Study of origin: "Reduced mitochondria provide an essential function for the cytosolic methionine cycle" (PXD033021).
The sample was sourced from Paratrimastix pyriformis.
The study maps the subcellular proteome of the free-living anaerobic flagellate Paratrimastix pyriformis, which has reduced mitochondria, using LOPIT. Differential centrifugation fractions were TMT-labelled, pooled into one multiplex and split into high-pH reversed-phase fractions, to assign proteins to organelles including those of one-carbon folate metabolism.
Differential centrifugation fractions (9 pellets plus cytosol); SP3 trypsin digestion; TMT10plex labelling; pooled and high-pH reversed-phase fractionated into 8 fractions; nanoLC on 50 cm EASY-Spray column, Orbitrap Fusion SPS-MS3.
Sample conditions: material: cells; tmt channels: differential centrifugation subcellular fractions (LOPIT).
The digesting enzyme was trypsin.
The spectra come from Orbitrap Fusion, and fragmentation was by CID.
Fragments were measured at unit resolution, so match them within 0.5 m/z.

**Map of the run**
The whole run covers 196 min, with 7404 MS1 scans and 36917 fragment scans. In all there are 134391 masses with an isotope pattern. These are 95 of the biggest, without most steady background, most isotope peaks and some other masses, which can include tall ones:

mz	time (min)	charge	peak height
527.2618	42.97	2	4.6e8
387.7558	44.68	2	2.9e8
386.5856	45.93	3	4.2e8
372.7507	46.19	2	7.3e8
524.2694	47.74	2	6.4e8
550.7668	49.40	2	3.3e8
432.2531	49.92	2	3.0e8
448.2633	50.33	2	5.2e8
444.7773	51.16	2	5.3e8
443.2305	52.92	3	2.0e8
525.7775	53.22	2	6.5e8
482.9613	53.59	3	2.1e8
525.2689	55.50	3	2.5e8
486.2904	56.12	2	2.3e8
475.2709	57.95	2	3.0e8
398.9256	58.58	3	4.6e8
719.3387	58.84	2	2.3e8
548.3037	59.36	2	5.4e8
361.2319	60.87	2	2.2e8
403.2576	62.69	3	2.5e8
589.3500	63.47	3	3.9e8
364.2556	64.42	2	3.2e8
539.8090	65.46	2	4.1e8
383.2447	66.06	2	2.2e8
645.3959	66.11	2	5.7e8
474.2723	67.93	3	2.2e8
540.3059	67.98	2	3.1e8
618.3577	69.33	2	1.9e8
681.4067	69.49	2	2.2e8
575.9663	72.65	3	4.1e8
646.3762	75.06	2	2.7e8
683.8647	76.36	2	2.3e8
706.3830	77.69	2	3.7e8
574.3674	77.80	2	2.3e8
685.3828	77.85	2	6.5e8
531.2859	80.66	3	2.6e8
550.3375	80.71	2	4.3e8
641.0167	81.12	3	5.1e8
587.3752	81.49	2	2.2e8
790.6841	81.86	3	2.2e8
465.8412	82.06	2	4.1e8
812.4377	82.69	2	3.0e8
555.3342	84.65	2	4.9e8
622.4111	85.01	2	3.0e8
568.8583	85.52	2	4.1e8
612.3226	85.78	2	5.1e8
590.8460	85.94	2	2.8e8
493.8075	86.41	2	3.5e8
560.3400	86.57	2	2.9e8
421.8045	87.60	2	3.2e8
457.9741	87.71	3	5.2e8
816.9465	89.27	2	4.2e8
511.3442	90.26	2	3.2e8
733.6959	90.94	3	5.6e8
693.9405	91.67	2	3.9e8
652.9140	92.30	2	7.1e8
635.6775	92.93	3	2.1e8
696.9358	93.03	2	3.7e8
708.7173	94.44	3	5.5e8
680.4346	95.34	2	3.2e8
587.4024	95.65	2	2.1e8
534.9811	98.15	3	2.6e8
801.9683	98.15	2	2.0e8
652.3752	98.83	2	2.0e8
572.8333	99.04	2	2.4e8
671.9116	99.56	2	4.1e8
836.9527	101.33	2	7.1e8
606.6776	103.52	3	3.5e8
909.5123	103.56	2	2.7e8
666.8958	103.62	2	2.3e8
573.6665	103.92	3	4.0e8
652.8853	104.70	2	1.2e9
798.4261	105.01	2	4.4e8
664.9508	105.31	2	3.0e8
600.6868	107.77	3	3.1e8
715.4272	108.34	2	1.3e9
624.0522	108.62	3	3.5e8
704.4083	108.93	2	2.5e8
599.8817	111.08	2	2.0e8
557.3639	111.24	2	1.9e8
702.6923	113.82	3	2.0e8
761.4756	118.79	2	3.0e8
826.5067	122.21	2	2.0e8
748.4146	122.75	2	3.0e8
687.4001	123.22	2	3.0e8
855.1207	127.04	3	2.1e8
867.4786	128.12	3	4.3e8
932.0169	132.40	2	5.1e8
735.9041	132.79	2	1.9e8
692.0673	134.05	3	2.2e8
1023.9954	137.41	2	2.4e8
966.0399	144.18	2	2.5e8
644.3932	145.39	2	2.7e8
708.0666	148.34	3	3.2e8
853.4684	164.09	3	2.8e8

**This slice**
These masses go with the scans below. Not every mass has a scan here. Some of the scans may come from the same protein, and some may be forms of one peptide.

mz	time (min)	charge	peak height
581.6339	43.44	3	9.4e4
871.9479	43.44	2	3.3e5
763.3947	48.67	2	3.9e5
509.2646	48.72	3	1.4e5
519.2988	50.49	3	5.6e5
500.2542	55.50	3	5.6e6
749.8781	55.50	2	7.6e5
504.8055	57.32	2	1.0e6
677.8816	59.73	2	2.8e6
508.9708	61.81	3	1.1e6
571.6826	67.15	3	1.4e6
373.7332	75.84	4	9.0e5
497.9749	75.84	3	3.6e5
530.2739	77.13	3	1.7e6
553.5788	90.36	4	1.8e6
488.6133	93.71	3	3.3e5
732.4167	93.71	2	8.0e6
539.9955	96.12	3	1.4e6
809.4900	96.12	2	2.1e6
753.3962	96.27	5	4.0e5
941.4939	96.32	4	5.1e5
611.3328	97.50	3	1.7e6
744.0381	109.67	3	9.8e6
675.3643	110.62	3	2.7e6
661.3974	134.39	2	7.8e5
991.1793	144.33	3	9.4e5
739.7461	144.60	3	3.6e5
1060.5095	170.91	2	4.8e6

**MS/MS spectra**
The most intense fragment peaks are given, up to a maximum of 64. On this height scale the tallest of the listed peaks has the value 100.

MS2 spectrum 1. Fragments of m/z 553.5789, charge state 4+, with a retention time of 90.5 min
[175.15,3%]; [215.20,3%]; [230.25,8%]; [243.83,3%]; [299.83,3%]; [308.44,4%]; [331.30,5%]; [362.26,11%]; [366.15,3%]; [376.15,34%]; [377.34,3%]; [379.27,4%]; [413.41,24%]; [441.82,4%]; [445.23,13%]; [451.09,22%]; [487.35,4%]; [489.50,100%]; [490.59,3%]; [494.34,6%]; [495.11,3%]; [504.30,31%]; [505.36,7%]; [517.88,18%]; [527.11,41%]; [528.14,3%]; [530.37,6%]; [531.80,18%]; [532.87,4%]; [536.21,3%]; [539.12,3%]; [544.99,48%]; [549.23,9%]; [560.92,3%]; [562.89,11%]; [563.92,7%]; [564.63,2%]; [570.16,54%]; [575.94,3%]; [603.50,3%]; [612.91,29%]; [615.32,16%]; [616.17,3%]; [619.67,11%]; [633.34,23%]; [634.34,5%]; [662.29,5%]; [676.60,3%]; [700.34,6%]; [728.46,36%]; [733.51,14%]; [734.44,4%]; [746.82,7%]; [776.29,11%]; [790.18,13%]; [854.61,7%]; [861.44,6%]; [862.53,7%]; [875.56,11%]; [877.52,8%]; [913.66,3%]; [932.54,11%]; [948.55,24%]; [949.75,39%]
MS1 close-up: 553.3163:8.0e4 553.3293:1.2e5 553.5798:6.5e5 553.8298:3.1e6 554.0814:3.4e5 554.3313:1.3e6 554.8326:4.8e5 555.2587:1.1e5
Best match: (tmt)-GEDK(tmt)VHLLDIEQK(tmt)
Estimated probability: 0.99
From: Coatomer subunit alpha (CopA) (PAPYR_4014, A0ABQ8UL54)
Labelled peaks: b9(3+) at 489.50 | b11(3+) at 570.16 | b10(3+) at 527.11 | y4-18 at 728.46 | y1 at 376.15 | y2 at 504.30 | y8(2+) or b12(3+) at 612.91 | b7(3+) at 413.41 | y3 at 633.34 | b8(3+) at 451.09 | y3-18 at 615.32 | b9(2+) at 733.51 | b10(2+) at 790.18 | b6(2+) at 562.89 | b7(2+) at 619.67 | precursor-18(4+) at 549.23 | b11(2+) at 854.61 | y2+i at 505.36 | y5 at 861.44 | y9(2+) at 662.29 | y3+i at 634.34 | y1+i at 377.34 | y3-18+i at 616.17

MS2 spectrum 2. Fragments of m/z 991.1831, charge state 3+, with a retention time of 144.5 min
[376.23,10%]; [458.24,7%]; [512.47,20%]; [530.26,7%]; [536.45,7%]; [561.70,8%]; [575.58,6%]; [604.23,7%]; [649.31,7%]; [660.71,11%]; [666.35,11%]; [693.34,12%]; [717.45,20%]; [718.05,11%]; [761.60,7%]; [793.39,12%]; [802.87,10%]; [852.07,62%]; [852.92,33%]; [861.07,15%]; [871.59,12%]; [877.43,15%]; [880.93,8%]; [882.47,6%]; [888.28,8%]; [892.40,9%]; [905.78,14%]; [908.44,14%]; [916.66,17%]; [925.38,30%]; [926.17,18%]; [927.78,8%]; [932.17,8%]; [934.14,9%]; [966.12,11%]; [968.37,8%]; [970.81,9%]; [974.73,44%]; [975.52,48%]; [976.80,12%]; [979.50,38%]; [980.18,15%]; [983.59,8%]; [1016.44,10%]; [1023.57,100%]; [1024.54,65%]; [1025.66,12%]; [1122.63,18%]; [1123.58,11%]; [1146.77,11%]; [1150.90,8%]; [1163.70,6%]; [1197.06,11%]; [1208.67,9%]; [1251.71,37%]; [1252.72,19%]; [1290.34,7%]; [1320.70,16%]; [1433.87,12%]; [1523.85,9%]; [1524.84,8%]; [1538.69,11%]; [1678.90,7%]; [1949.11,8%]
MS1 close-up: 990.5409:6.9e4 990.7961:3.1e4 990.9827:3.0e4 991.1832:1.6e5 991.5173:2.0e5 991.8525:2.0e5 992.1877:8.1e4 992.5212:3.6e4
Best match: (tmt)-YC(cam)LPNGDTGIISTVEVPNYLC(cam)K(tmt)
Estimated probability: 0.99
From: Coatomer subunit alpha (CopA) (PAPYR_4014, A0ABQ8UL54)
Labelled peaks: y6 at 1023.57 | y6+i at 1024.54 | b14-18(2+) at 852.07 | b16(2+) at 974.73 | y8 at 1251.71 | b15(2+) at 925.38 | y6(2+) at 512.47 | b11(2+) at 717.45 | y8+i at 1252.72 | y7 at 1122.63 | b15-18(2+) at 916.66 | b10 at 1320.70 | b14(2+) at 861.07 | b5 at 877.43 | y5-18 at 908.44 | b11 or y10-18 at 1433.87 | y11 at 1538.69 | y7+i at 1123.58 | b3 at 666.35 | b16-18(2+) at 966.12 | y1 at 376.23 | b16 at 1949.11 | y7(2+) at 561.70 | y21(2+) at 1290.34 | y2 at 536.45 | b9(2+) at 604.23 | y3 at 649.31

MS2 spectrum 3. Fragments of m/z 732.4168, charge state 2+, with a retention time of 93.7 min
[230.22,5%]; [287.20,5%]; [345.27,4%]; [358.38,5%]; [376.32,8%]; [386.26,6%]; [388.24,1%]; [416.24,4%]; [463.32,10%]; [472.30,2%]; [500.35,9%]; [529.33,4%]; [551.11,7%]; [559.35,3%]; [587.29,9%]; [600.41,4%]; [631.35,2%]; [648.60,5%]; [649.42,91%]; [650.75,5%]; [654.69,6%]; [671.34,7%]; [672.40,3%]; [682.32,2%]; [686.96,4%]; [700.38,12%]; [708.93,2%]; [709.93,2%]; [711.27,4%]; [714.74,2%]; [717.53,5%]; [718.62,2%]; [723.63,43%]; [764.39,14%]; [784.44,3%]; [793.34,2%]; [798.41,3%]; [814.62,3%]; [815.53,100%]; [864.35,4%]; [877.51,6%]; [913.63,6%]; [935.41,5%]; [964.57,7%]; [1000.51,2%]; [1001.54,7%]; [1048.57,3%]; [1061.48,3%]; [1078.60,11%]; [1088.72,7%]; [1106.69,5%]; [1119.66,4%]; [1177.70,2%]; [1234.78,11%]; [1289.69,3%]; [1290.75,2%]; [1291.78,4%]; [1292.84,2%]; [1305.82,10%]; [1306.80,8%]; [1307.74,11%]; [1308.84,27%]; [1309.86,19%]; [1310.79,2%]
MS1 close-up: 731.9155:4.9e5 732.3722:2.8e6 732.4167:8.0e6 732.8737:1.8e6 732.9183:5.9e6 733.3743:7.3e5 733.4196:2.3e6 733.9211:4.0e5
Best match: (tmt)-GVNSLDWSK(tmt)
Estimated probability: 0.99
From: Coatomer subunit alpha (CopA) (PAPYR_4014, A0ABQ8UL54)
Labelled peaks: b6 at 815.53 | y3 at 649.42 | precursor-18(2+) at 723.63 | y4 at 764.39 | b5 at 700.38 | y7 at 1078.60 | y2 at 463.32 | b3 at 500.35 | b4 at 587.29 | y1 at 376.32 | y6 at 964.57 | b7 at 1001.54 | b8 at 1088.72 | b2 at 386.26 | y5 at 877.51 | b1 at 287.20 | b6-17 at 798.41 | y7-17 at 1061.48 | a4 at 559.35 | y8 at 1177.70 | y3-18 at 631.35 | a3 at 472.30

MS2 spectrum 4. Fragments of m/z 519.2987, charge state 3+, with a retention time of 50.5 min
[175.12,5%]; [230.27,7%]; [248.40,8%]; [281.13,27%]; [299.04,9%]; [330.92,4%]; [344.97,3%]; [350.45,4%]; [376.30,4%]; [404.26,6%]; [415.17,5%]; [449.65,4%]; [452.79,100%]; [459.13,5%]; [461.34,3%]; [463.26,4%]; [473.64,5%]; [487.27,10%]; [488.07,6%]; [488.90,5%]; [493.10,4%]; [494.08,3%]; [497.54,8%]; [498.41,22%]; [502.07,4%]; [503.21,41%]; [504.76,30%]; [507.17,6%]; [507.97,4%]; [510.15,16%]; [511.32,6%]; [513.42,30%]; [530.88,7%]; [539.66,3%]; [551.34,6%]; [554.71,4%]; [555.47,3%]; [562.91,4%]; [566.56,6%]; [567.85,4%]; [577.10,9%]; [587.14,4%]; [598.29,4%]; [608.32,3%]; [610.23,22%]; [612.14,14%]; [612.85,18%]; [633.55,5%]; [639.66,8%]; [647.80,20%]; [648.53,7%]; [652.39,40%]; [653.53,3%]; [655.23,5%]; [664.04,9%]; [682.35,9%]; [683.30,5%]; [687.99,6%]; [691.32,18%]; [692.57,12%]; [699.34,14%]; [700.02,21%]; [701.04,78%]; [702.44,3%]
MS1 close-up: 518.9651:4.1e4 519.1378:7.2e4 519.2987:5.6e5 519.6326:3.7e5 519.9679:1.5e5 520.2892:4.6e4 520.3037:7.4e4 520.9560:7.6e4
Best match: (tmt)-TK(tmt)TDTFAASR
Estimated probability: 0.99
From: Nudix hydrolase domain-containing protein (PAPYR_3430, A0ABQ8USA1)
Labelled peaks: b4(2+) at 452.79 | b5(2+) at 503.21 | y6 at 652.39 | precursor-18(3+) at 513.42 | b8(2+) at 647.80 | b7(2+) at 612.85 | b9(2+) at 691.32 | b6(2+) at 577.10 | b9-18(2+) at 682.35 | y4 at 404.26 | y5 at 551.34 | y1 at 175.12 | y6+i at 653.53

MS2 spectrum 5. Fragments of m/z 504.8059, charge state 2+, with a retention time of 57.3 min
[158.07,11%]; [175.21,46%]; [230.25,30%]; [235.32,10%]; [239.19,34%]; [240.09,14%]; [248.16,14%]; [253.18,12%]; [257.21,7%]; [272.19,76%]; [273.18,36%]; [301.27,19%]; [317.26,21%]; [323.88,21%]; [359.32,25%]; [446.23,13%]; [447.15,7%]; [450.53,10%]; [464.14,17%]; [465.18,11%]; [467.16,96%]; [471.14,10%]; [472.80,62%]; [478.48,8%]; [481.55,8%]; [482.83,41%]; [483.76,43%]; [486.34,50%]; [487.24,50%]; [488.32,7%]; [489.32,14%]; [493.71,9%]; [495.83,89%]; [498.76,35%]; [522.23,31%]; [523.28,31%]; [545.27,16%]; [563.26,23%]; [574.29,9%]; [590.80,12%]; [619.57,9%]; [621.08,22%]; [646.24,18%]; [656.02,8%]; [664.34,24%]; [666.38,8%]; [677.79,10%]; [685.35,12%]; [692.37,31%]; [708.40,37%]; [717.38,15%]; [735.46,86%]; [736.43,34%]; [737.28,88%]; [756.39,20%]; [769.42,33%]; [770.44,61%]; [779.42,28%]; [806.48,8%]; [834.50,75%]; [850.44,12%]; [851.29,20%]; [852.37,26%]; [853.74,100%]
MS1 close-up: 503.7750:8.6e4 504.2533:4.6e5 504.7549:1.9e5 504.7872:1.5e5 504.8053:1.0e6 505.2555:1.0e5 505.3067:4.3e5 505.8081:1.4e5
Best match: (tmt)-AYVTAVR
Estimated probability: 0.98
From: Coatomer subunit alpha (CopA) (PAPYR_4014, A0ABQ8UL54)
Labelled peaks: precursor-18(2+) at 495.83 | b5 at 735.46 | b6 at 834.50 | y1 at 175.21 | y6 at 708.40 | b5+i at 736.43 | b4 at 664.34 | b3 at 563.26 | b1 at 301.27 | b2 at 464.14 | y5 or b3-18 at 545.27 | b5-18 at 717.38 | y4 or b2-18 at 446.23 | y1-17 at 158.07 | a6 at 806.48 | y2-17 at 257.21

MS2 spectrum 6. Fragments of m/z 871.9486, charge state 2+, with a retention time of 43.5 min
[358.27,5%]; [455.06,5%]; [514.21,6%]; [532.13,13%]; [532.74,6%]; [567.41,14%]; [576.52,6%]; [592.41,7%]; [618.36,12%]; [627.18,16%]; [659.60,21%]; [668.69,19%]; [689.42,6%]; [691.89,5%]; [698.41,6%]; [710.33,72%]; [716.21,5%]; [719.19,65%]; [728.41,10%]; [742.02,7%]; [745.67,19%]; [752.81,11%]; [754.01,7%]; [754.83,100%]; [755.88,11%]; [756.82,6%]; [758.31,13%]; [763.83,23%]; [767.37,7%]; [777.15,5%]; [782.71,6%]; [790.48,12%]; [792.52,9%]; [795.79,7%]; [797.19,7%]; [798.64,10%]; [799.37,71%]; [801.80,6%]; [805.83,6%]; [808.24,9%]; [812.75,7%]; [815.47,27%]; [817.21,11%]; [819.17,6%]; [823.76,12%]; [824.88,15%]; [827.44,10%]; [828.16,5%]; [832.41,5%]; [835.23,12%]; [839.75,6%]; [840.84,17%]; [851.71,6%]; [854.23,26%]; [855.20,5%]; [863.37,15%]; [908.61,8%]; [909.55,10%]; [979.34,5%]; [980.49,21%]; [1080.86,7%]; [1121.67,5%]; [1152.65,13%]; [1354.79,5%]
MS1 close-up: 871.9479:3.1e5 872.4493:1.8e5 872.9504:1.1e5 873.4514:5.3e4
Best match: (tmt)-QHQEGVATATTTAAQ
Estimated probability: 0.95
From: Nudix hydrolase domain-containing protein (PAPYR_3430, A0ABQ8USA1)
Labelled peaks: b14(2+) at 799.37 | y9 at 835.23 | b5-17 at 792.52 | b6 at 908.61 | y6 at 592.41 | b7 at 979.34 | b1 at 358.27

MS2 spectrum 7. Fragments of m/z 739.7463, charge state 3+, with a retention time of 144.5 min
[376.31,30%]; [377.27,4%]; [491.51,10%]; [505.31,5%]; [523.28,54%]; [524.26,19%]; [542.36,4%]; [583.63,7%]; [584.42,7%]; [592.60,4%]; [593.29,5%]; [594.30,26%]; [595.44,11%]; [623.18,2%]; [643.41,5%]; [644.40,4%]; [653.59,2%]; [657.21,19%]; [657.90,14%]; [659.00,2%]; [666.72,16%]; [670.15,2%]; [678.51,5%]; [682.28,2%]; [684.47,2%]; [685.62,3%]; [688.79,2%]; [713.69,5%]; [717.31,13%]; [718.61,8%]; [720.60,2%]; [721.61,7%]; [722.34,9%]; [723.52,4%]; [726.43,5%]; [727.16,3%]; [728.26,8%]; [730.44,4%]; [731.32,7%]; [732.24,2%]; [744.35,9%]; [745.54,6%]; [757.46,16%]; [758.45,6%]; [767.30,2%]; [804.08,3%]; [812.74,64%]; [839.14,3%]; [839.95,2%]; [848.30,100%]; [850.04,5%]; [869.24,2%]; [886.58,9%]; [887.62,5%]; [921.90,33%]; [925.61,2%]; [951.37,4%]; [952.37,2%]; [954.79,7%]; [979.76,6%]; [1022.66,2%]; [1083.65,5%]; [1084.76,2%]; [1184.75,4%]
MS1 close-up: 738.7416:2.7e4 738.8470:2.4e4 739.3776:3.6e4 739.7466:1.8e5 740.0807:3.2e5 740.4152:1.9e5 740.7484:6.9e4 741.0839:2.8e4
Best match: (tmt)-AIQTTPIETFEYAFK(tmt)
Estimated probability: 0.99
From: Coatomer subunit alpha (CopA) (PAPYR_4014, A0ABQ8UL54)
Labelled peaks: b13(2+) at 848.30 | b12(2+) at 812.74 | y2 at 523.28 | b14(2+) at 921.90 | y1 at 376.31 | y3 at 594.30 | y2+i at 524.26 | b10(2+) at 666.72 | y4 at 757.46 | y3+i at 595.44 | y5 at 886.58 | b11-18(2+) or b11-17(2+) at 722.34 | b5 at 744.35 | b7 at 954.79 | y4+i at 758.45 | y5+i at 887.62 | b5-18 at 726.43 | b8 at 1083.65 | b4 at 643.41 | y2-18 at 505.31 | y1+i at 377.27 | b9 at 1184.75 | b8+i at 1084.76

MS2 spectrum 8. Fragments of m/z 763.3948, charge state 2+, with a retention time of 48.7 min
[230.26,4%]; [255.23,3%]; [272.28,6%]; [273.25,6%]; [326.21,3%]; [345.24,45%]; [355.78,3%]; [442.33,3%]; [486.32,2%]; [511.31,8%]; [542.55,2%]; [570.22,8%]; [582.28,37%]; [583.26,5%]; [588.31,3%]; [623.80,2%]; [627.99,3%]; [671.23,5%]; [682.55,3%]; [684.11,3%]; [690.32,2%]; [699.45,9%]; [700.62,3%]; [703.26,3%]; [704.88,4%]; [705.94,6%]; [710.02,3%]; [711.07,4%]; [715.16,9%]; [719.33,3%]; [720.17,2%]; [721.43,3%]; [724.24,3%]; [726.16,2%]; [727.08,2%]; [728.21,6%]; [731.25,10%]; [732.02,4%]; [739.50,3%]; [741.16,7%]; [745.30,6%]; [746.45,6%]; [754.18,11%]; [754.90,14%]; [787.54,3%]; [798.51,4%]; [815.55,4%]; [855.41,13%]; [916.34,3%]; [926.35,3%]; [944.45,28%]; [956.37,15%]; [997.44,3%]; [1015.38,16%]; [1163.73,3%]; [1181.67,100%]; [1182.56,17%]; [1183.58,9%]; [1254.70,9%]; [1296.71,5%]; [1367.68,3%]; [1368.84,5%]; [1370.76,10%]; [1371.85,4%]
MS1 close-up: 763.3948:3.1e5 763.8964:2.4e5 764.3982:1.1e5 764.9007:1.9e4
Best match: (tmt)-DPQTGSEAPAAPR
Estimated probability: 0.99
From: DmX protein 2 (PAPYR_9463, A0ABQ8UBZ1)
Labelled peaks: y12 at 1181.67 | b1 at 345.24 | y6 at 582.28 | b7 at 944.45 | y12+i at 1182.56 | b8 at 1015.38 | y10 at 956.37 | y9 at 855.41 | precursor-18(2+) at 754.18 | b11 at 1254.70 | b3 at 570.22 | y5 at 511.31 | b5 at 728.21 | y2 at 272.28 | y6+i at 583.26 | b4 at 671.23 | b6 at 815.55 | y3-17 at 326.21 | b8-18 at 997.44 | y2-17 at 255.23 | b2 at 442.33 | b7-18 at 926.35

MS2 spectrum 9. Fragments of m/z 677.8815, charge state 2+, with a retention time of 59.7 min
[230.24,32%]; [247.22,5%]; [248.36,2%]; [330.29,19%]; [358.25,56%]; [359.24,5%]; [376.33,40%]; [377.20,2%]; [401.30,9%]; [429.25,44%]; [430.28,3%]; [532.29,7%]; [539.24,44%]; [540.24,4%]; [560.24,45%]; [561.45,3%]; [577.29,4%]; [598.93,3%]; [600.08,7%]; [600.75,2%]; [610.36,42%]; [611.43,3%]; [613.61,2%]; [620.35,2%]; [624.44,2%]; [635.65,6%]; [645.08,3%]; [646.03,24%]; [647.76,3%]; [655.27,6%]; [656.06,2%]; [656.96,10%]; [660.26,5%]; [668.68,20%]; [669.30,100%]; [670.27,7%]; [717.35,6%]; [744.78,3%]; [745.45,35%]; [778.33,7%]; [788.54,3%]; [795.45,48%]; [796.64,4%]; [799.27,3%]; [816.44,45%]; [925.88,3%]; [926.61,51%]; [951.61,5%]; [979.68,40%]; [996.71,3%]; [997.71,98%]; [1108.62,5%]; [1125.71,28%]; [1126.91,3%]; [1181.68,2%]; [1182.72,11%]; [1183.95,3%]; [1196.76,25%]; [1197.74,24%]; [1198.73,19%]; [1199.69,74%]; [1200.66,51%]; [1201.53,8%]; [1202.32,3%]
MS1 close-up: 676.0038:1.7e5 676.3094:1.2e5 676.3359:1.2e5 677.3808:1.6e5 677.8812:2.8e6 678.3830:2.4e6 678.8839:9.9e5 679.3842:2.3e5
Best match: (tmt)-QAMNAAYK(tmt)
Estimated probability: 0.99
From: Coatomer subunit alpha (CopA) (PAPYR_4014, A0ABQ8UL54)
Labelled peaks: precursor-18(2+) at 669.30 | y7 at 997.71 | b1 at 358.25 | y6 at 926.61 | y5 at 795.45 | b6 at 816.44 | b3 at 560.24 | y2 at 539.24 | b2 at 429.25 | y3 at 610.36 | y1 at 376.33 | b5 at 745.45 | a1 at 330.29 | a2 at 401.30 | a3 at 532.29 | y5+i at 796.64 | y2+i at 540.24 | b2+i at 430.28 | y3+i at 611.43 | y1+i at 377.20

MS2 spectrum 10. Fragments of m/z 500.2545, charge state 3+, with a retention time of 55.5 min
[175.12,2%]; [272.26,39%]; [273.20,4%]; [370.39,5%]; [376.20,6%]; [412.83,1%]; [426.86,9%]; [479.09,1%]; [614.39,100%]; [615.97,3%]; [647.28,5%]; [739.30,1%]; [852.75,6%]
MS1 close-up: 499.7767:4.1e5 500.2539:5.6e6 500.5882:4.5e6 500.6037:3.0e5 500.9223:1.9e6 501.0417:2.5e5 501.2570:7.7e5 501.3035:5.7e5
Best match: (tmt)-NEHEIPYDPR
Estimated probability: 0.90
From: Coatomer subunit alpha (CopA) (PAPYR_4014, A0ABQ8UL54)
Labelled peaks: b8(2+) at 614.39 | y2 at 272.26 | b5(2+) at 426.86 | b4(2+) at 370.39 | y5 at 647.28 | y1 at 175.12 | b4 at 739.30

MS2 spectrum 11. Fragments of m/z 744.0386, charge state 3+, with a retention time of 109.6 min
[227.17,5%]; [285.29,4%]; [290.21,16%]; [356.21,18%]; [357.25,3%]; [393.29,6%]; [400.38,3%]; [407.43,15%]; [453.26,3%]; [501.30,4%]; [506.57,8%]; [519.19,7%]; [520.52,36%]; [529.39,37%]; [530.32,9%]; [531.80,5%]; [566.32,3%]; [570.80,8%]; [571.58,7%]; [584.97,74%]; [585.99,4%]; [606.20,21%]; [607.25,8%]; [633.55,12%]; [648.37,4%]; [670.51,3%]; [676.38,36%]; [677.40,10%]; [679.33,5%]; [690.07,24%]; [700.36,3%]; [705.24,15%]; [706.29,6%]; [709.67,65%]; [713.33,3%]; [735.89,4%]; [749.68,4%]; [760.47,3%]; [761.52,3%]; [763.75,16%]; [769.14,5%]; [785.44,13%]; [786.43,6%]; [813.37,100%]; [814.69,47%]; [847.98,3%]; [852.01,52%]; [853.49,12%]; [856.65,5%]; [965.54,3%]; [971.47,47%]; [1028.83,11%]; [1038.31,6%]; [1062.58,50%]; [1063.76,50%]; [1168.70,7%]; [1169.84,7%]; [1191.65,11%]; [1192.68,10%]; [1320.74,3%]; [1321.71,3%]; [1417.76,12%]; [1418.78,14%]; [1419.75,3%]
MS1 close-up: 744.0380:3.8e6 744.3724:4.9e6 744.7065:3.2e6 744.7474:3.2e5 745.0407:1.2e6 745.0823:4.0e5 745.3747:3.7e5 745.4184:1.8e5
Best match: (tmt)-GIEFHPEEPIFVSGGDDR
Estimated probability: 0.99
From: Coatomer subunit alpha (CopA) (PAPYR_4014, A0ABQ8UL54)
Labelled peaks: b5 or b12(2+) at 813.37 | b8(2+) at 584.97 | y13(2+) at 709.67 | y10 at 1062.58 | b16(2+) at 971.47 | b3 at 529.39 | b7(2+) at 520.52 | b4 at 676.38 | b10(2+) at 690.07 | y6 at 606.20 | y2 at 290.21 | b11(2+) at 763.75 | y7 at 705.24 | b5(2+) at 407.43 | y13+i at 1418.78 | a5 at 785.44 | y13 at 1417.76 | b9(2+) at 633.55 | b17(2+) at 1028.83 | y11 at 1191.65 | y11+i at 1192.68 | b4+i at 677.40 | b3+i at 530.32 | y6+i at 607.25 | b8 at 1168.70 | y7+i at 706.29 | y10(2+) at 531.80 | b13(2+) at 856.65 | b2 at 400.38 | y13-18(2+) at 700.36 | y9 at 965.54 | y12+i at 1321.71 | y12 at 1320.74

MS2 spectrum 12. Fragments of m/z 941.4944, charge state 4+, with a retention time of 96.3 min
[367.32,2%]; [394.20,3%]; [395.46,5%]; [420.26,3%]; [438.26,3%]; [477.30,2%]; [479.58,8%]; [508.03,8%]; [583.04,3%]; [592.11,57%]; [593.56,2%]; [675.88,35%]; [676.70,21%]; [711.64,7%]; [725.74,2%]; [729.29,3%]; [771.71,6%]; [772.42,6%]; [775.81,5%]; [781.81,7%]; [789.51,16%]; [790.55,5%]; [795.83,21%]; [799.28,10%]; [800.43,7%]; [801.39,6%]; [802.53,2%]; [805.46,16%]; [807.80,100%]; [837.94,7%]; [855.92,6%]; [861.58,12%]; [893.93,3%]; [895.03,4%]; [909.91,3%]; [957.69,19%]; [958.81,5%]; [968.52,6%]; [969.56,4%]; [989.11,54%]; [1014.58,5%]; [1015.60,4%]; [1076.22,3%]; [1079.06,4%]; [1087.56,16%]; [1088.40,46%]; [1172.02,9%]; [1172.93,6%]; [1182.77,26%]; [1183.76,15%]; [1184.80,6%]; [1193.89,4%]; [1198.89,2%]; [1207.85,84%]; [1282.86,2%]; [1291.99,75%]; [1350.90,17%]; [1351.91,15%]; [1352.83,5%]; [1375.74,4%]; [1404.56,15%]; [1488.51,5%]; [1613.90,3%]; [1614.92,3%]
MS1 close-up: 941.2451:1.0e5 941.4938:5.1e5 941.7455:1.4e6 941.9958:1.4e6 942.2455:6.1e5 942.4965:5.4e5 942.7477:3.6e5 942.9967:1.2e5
Best match: (tmt)-SLADTC(cam)EQTHGLAPPPAPTPAAPAPAGPAPSQTK(tmt)
Estimated probability: 0.90
From: Coatomer subunit alpha (CopA) (PAPYR_4014, A0ABQ8UL54)
Labelled peaks: b13(2+) at 807.80 | y10(2+) at 592.11 | y12(2+) at 675.88 | y10 at 1182.77 | y15(2+) at 795.83 | y7 at 957.69 | y12 at 1350.90 | b19(2+) at 1087.56 | y5 at 789.51 | y12+i at 1351.91 | y10+i at 1183.76 | b21(2+) at 1172.02 | y8(2+) at 508.03 | y7(2+) at 479.58 | y13(2+) at 711.64 | y7+i at 958.81 | y5+i at 790.55 | y5(2+) at 395.46 | y8 at 1014.58 | y8+i at 1015.60 | b13+i at 1614.92 | b13 at 1613.90 | y2 at 477.30

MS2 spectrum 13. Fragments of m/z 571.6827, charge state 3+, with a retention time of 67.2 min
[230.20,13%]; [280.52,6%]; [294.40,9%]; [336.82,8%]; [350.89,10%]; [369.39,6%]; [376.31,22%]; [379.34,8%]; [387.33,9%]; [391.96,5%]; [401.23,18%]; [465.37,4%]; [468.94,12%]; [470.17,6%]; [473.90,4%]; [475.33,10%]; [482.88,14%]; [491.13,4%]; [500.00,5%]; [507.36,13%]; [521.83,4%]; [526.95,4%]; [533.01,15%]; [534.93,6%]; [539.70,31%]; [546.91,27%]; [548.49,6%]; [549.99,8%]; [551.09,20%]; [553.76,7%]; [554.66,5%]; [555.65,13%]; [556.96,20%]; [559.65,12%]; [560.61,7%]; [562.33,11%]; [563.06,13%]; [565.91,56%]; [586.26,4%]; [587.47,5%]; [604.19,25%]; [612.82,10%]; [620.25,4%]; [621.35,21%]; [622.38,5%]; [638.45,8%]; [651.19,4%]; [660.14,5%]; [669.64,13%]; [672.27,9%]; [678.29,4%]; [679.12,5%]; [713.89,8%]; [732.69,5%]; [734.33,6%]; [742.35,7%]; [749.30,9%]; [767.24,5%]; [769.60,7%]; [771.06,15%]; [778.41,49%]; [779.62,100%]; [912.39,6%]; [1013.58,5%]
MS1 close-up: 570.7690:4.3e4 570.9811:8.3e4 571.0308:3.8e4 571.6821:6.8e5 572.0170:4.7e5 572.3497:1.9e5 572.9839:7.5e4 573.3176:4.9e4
Best match: (tmt)-K(tmt)ITYQNMK(tmt)
Estimated probability: 0.99
From: Rabl2a protein (PAPYR_4185, A0ABQ8ULU1)
Labelled peaks: precursor-18(3+) at 565.91 | b5(2+) at 546.91 | b6(2+) at 604.19 | y1 at 376.31 | y3 at 621.35 | b3(2+) at 401.23 | b4(2+) at 482.88 | y2 or y6(2+) at 507.36 | b7(2+) at 669.64 | b2(2+) at 350.89 | b1(2+) at 294.40 | y4 at 749.30 | y5 at 912.39 | y3+i at 622.38 | b1 at 587.47 | y6 at 1013.58

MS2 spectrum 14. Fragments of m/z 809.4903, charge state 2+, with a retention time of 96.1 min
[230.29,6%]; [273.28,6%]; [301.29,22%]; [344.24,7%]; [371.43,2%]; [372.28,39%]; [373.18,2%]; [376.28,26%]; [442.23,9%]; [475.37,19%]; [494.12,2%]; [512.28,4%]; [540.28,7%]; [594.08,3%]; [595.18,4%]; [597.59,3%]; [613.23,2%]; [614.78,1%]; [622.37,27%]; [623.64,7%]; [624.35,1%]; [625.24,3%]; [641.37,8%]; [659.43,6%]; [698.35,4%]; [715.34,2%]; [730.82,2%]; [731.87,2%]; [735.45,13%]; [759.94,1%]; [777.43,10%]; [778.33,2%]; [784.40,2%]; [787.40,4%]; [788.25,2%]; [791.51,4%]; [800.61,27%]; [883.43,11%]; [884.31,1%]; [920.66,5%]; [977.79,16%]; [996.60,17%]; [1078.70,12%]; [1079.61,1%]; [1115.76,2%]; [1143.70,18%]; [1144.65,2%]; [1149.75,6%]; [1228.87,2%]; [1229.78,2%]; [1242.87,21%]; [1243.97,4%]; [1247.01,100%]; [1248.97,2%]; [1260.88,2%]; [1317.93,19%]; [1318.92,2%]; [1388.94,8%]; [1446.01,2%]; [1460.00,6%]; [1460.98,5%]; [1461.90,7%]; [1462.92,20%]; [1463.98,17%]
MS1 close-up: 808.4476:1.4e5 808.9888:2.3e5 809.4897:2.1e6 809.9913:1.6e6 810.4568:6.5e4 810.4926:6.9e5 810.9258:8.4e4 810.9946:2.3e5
Best match: (tmt)-AAPATGNALFVK(tmt)
Estimated probability: 0.99
From: Coatomer subunit alpha (CopA) (PAPYR_4014, A0ABQ8UL54)
Labelled peaks: y10 at 1247.01 | b2 at 372.28 | precursor-18(2+) at 800.61 | y3 at 622.37 | y1 at 376.28 | b1 at 301.29 | b11 at 1242.87 | y2 at 475.37 | y11 at 1317.93 | b10 at 1143.70 | b9 at 996.60 | y7 at 977.79 | y4 at 735.45 | y8 at 1078.70 | b8 at 883.43 | b5 at 641.37 | a2 at 344.24 | b4 at 540.28 | a1 at 273.28 | y11(2+) at 659.43 | y9 at 1149.75 | y6 at 920.66 | a4 at 512.28 | b6 at 698.35 | b11+i at 1243.97 | b10+i at 1144.65 | y11+i at 1318.92 | b2+i at 373.18 | y8+i at 1079.61 | b8+i at 884.31

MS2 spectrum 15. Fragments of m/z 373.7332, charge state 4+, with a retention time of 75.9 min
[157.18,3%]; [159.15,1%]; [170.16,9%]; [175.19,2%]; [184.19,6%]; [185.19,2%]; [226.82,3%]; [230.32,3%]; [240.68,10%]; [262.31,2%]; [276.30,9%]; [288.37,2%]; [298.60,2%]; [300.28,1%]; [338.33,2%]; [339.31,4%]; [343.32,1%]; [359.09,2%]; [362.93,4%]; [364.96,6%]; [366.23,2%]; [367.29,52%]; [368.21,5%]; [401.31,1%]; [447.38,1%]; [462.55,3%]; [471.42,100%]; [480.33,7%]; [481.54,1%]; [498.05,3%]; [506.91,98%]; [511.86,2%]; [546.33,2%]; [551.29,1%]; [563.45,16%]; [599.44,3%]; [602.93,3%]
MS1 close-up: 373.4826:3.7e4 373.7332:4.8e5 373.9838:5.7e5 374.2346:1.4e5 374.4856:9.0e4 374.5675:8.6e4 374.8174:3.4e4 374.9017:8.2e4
Best match: (tmt)-HLAWRPTLLR
Estimated probability: 0.99
From: Nudix hydrolase domain-containing protein (PAPYR_3430, A0ABQ8USA1)
Labelled peaks: y7(2+) at 471.42 | y8(2+) at 506.91 | b1 at 367.29 | y9(2+) at 563.45 | b2(2+) at 240.68 | b3(2+) at 276.30 | b2 at 480.33 | b1(2+) at 184.19 | b1+i at 368.21 | a1 at 339.31 | y5 at 599.44 | b8(2+) at 602.93 | y1-18 at 157.18 | y1 at 175.19 | y2 at 288.37 | imm W at 159.15

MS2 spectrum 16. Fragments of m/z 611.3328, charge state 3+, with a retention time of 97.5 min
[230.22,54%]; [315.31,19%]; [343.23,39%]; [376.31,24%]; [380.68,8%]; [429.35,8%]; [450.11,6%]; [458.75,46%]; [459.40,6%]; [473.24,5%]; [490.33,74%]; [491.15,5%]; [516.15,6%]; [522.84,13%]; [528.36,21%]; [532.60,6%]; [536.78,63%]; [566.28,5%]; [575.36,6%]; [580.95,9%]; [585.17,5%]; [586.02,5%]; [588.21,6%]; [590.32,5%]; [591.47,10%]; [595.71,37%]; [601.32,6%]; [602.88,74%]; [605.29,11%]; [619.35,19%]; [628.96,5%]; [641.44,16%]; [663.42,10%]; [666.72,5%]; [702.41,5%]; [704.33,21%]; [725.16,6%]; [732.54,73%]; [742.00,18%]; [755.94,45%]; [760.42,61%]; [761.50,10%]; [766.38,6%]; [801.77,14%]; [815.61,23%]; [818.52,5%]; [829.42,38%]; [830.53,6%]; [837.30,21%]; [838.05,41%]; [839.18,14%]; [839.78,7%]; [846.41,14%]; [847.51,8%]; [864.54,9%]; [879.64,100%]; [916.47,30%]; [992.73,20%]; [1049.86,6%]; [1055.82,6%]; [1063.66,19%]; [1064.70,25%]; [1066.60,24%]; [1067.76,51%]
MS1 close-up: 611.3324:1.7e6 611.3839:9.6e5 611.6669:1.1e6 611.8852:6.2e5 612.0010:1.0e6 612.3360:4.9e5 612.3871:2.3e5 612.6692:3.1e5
Best match: (tmt)-AQVLC(cam)DRPPPFFR
Estimated probability: 0.99
From: UDP-glycosyltransferase TURAN (PAPYR_6104, A0ABQ8ULF1)
Labelled peaks: b7(2+) at 536.78 | y6 at 760.42 | y7(2+) or b6(2+) at 458.75 | b11(2+) at 755.94 | b12(2+) at 829.42 | y7 or b6 at 916.47 | b3 at 528.36 | b4 at 641.44 | precursor-18(3+) at 605.29 | y5 at 663.42 | y6+i at 761.50 | y6(2+) at 380.68 | b2 at 429.35 | y12(2+) at 766.38 | y8(2+) at 516.15 | y11(2+) at 702.41 | y4 at 566.28

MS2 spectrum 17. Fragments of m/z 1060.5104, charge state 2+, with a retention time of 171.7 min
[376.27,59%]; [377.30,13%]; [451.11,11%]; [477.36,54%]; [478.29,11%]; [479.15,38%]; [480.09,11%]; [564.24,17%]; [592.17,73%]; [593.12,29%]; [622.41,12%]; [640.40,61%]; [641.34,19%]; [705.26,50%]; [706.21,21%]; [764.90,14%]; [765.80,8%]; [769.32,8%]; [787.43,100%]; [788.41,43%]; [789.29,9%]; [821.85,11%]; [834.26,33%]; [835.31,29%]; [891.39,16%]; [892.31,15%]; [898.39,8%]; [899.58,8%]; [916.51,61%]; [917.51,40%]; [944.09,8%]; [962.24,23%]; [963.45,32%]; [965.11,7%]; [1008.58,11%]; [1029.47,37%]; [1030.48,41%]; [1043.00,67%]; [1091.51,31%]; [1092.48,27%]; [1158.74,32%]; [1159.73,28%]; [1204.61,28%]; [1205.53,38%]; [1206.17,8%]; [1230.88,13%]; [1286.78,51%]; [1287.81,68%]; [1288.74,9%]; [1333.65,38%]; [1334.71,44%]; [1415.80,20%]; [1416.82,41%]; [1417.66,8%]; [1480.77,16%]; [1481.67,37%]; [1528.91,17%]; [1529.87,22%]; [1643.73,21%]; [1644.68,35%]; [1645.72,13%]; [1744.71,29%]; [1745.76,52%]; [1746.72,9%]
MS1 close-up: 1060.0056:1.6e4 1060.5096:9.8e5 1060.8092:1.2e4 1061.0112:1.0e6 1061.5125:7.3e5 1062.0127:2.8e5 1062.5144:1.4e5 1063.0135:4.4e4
Best match: no peptide assigned

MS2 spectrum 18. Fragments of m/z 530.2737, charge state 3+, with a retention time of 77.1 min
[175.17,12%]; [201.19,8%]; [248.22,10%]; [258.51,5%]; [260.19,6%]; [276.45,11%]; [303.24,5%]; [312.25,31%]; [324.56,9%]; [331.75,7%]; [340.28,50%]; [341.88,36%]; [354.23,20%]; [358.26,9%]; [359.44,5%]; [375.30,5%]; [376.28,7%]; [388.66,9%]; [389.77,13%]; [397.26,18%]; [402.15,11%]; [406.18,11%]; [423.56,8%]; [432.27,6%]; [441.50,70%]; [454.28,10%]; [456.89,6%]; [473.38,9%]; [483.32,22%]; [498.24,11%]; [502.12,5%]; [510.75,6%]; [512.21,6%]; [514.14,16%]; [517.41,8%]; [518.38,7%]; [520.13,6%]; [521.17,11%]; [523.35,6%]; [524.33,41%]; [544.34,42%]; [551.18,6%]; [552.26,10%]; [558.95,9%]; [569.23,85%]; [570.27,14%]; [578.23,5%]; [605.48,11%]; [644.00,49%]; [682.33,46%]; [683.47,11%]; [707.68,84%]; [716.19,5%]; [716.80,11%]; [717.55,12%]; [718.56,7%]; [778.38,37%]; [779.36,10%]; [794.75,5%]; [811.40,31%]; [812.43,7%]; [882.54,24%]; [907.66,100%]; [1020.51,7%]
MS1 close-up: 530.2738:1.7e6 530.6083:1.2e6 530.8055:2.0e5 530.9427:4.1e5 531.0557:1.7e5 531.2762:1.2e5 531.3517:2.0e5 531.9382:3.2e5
Best match: (tmt)-QWYAELQEHR
Estimated probability: 0.99
From: Rabl2a protein (PAPYR_4185, A0ABQ8ULU1)
Labelled peaks: b5 at 907.66 | y4 at 569.23 | b9(2+) or b3 at 707.68 | y3 or y7(2+) at 441.50 | y5 at 682.33 | b2 at 544.34 | precursor-18(3+) at 524.33 | b4 at 778.38 | y5(2+) at 341.88 | y6 at 811.40 | y2 at 312.25 | y7 at 882.54 | y6-18(2+) at 397.26 | y4+i at 570.27 | y1 at 175.17 | y5+i at 683.47 | y6(2+) at 406.18 | b4+i at 779.36 | y4-17 at 552.26 | b5(2+) at 454.28 | b1 at 358.26 | y6+i at 812.43 | b6 at 1020.51 | y8(2+) at 523.35 | b6(2+) at 510.75

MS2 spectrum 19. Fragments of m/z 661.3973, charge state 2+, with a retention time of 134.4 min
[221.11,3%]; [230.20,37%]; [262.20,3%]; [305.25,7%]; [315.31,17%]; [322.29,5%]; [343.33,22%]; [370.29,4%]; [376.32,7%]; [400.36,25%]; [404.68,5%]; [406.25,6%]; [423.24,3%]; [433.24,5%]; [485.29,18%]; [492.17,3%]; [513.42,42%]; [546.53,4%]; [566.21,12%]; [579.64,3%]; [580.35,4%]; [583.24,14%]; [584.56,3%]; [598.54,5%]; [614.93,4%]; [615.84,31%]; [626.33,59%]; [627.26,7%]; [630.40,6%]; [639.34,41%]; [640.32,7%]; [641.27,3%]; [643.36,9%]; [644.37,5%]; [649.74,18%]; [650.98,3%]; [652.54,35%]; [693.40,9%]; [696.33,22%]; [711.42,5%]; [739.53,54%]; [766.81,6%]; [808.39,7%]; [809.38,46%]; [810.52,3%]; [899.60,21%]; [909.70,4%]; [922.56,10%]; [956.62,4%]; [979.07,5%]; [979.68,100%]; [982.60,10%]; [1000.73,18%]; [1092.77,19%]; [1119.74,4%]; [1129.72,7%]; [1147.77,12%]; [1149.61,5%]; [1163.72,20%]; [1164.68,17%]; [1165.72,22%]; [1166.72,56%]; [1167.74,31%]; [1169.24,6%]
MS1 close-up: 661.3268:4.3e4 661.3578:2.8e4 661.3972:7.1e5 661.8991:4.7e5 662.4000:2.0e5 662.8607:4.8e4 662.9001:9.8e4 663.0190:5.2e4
Best match: (tmt)-LGILIC(cam)TFR
Estimated probability: 0.99
From: Coatomer subunit alpha (CopA) (PAPYR_4014, A0ABQ8UL54)
Labelled peaks: y8 at 979.68 | b4 at 626.33 | b5 at 739.53 | y6 at 809.38 | b3 at 513.42 | precursor-18(2+) at 652.54 | b2 at 400.36 | y5 at 696.33 | b1 at 343.33 | b6 at 899.60 | b7 at 1000.73 | a3 at 485.29 | a1 at 315.31 | y4 at 583.24 | b8 at 1147.77 | y4-17 at 566.21 | b7-18 at 982.60 | y7 at 922.56 | b8-18 at 1129.72 | b4+i at 627.26 | y2-17 at 305.25 | y3-17 at 406.25 | a4 at 598.54 | y2 at 322.29 | a8 at 1119.74 | y3 at 423.24 | y6+i at 810.52

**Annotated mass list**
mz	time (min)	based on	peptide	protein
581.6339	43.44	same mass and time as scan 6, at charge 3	(tmt)-QHQEGVATATTTAAQ	Nudix hydrolase domain-containing protein (A0ABQ8USA1)
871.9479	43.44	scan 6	(tmt)-QHQEGVATATTTAAQ	Nudix hydrolase domain-containing protein (A0ABQ8USA1)
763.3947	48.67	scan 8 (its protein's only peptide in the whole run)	(tmt)-DPQTGSEAPAAPR	DmX protein 2 (A0ABQ8UBZ1) (rests on one peptide)
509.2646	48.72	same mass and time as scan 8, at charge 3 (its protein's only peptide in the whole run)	(tmt)-DPQTGSEAPAAPR	DmX protein 2 (A0ABQ8UBZ1) (rests on one peptide)
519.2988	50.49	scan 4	(tmt)-TK(tmt)TDTFAASR	Nudix hydrolase domain-containing protein (A0ABQ8USA1)
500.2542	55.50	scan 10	(tmt)-NEHEIPYDPR	Coatomer subunit alpha (CopA) (A0ABQ8UL54)
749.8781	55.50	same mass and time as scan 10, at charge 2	(tmt)-NEHEIPYDPR	Coatomer subunit alpha (CopA) (A0ABQ8UL54)
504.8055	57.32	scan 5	(tmt)-AYVTAVR	Coatomer subunit alpha (CopA) (A0ABQ8UL54)
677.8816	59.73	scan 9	(tmt)-QAMNAAYK(tmt)	Coatomer subunit alpha (CopA) (A0ABQ8UL54)
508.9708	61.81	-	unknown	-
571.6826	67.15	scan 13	(tmt)-K(tmt)ITYQNMK(tmt)	Rabl2a protein (A0ABQ8ULU1)
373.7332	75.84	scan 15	(tmt)-HLAWRPTLLR	Nudix hydrolase domain-containing protein (A0ABQ8USA1)
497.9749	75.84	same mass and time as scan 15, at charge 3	(tmt)-HLAWRPTLLR	Nudix hydrolase domain-containing protein (A0ABQ8USA1)
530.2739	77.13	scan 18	(tmt)-QWYAELQEHR	Rabl2a protein (A0ABQ8ULU1)
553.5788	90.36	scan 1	(tmt)-GEDK(tmt)VHLLDIEQK(tmt)	Coatomer subunit alpha (CopA) (A0ABQ8UL54)
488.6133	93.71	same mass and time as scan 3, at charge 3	(tmt)-GVNSLDWSK(tmt)	Coatomer subunit alpha (CopA) (A0ABQ8UL54)
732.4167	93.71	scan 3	(tmt)-GVNSLDWSK(tmt)	Coatomer subunit alpha (CopA) (A0ABQ8UL54)
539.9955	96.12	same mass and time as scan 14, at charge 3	(tmt)-AAPATGNALFVK(tmt)	Coatomer subunit alpha (CopA) (A0ABQ8UL54)
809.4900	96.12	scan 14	(tmt)-AAPATGNALFVK(tmt)	Coatomer subunit alpha (CopA) (A0ABQ8UL54)
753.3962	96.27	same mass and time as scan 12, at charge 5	(tmt)-SLADTC(cam)EQTHGLAPPPAPTPAAPAPAGPAPSQTK(tmt)	Coatomer subunit alpha (CopA) (A0ABQ8UL54)
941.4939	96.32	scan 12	(tmt)-SLADTC(cam)EQTHGLAPPPAPTPAAPAPAGPAPSQTK(tmt)	Coatomer subunit alpha (CopA) (A0ABQ8UL54)
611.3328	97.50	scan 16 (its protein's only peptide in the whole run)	(tmt)-AQVLC(cam)DRPPPFFR	UDP-glycosyltransferase TURAN (A0ABQ8ULF1) (rests on one peptide)
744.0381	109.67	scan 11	(tmt)-GIEFHPEEPIFVSGGDDR	Coatomer subunit alpha (CopA) (A0ABQ8UL54)
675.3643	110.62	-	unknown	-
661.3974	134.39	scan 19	(tmt)-LGILIC(cam)TFR	Coatomer subunit alpha (CopA) (A0ABQ8UL54)
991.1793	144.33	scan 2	(tmt)-YC(cam)LPNGDTGIISTVEVPNYLC(cam)K(tmt)	Coatomer subunit alpha (CopA) (A0ABQ8UL54)
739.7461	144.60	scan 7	(tmt)-AIQTTPIETFEYAFK(tmt)	Coatomer subunit alpha (CopA) (A0ABQ8UL54)
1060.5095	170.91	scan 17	unknown	-

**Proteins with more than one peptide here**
- Scans 1, 2, 3, 5, 7, 9, 10, 11, 12, 14 and 19: 11 peptides of Coatomer subunit alpha (CopA) (PAPYR_4014, A0ABQ8UL54). These scans cover residues 5-16, 52-60, 68-85, 213-221, 467-479, 578-599, 613-627, 784-817, 1136-1142, 1179-1186 and 1226-1235 of its 1286 residues.
- Scans 4, 6 and 15: 3 peptides of Nudix hydrolase domain-containing protein (PAPYR_3430, A0ABQ8USA1). These scans cover residues 97-106, 130-139 and 157-171 of its 171 residues.
- Scans 13 and 18: 2 peptides of Rabl2a protein (PAPYR_4185, A0ABQ8ULU1). These scans cover residues 94-111 of its 242 residues.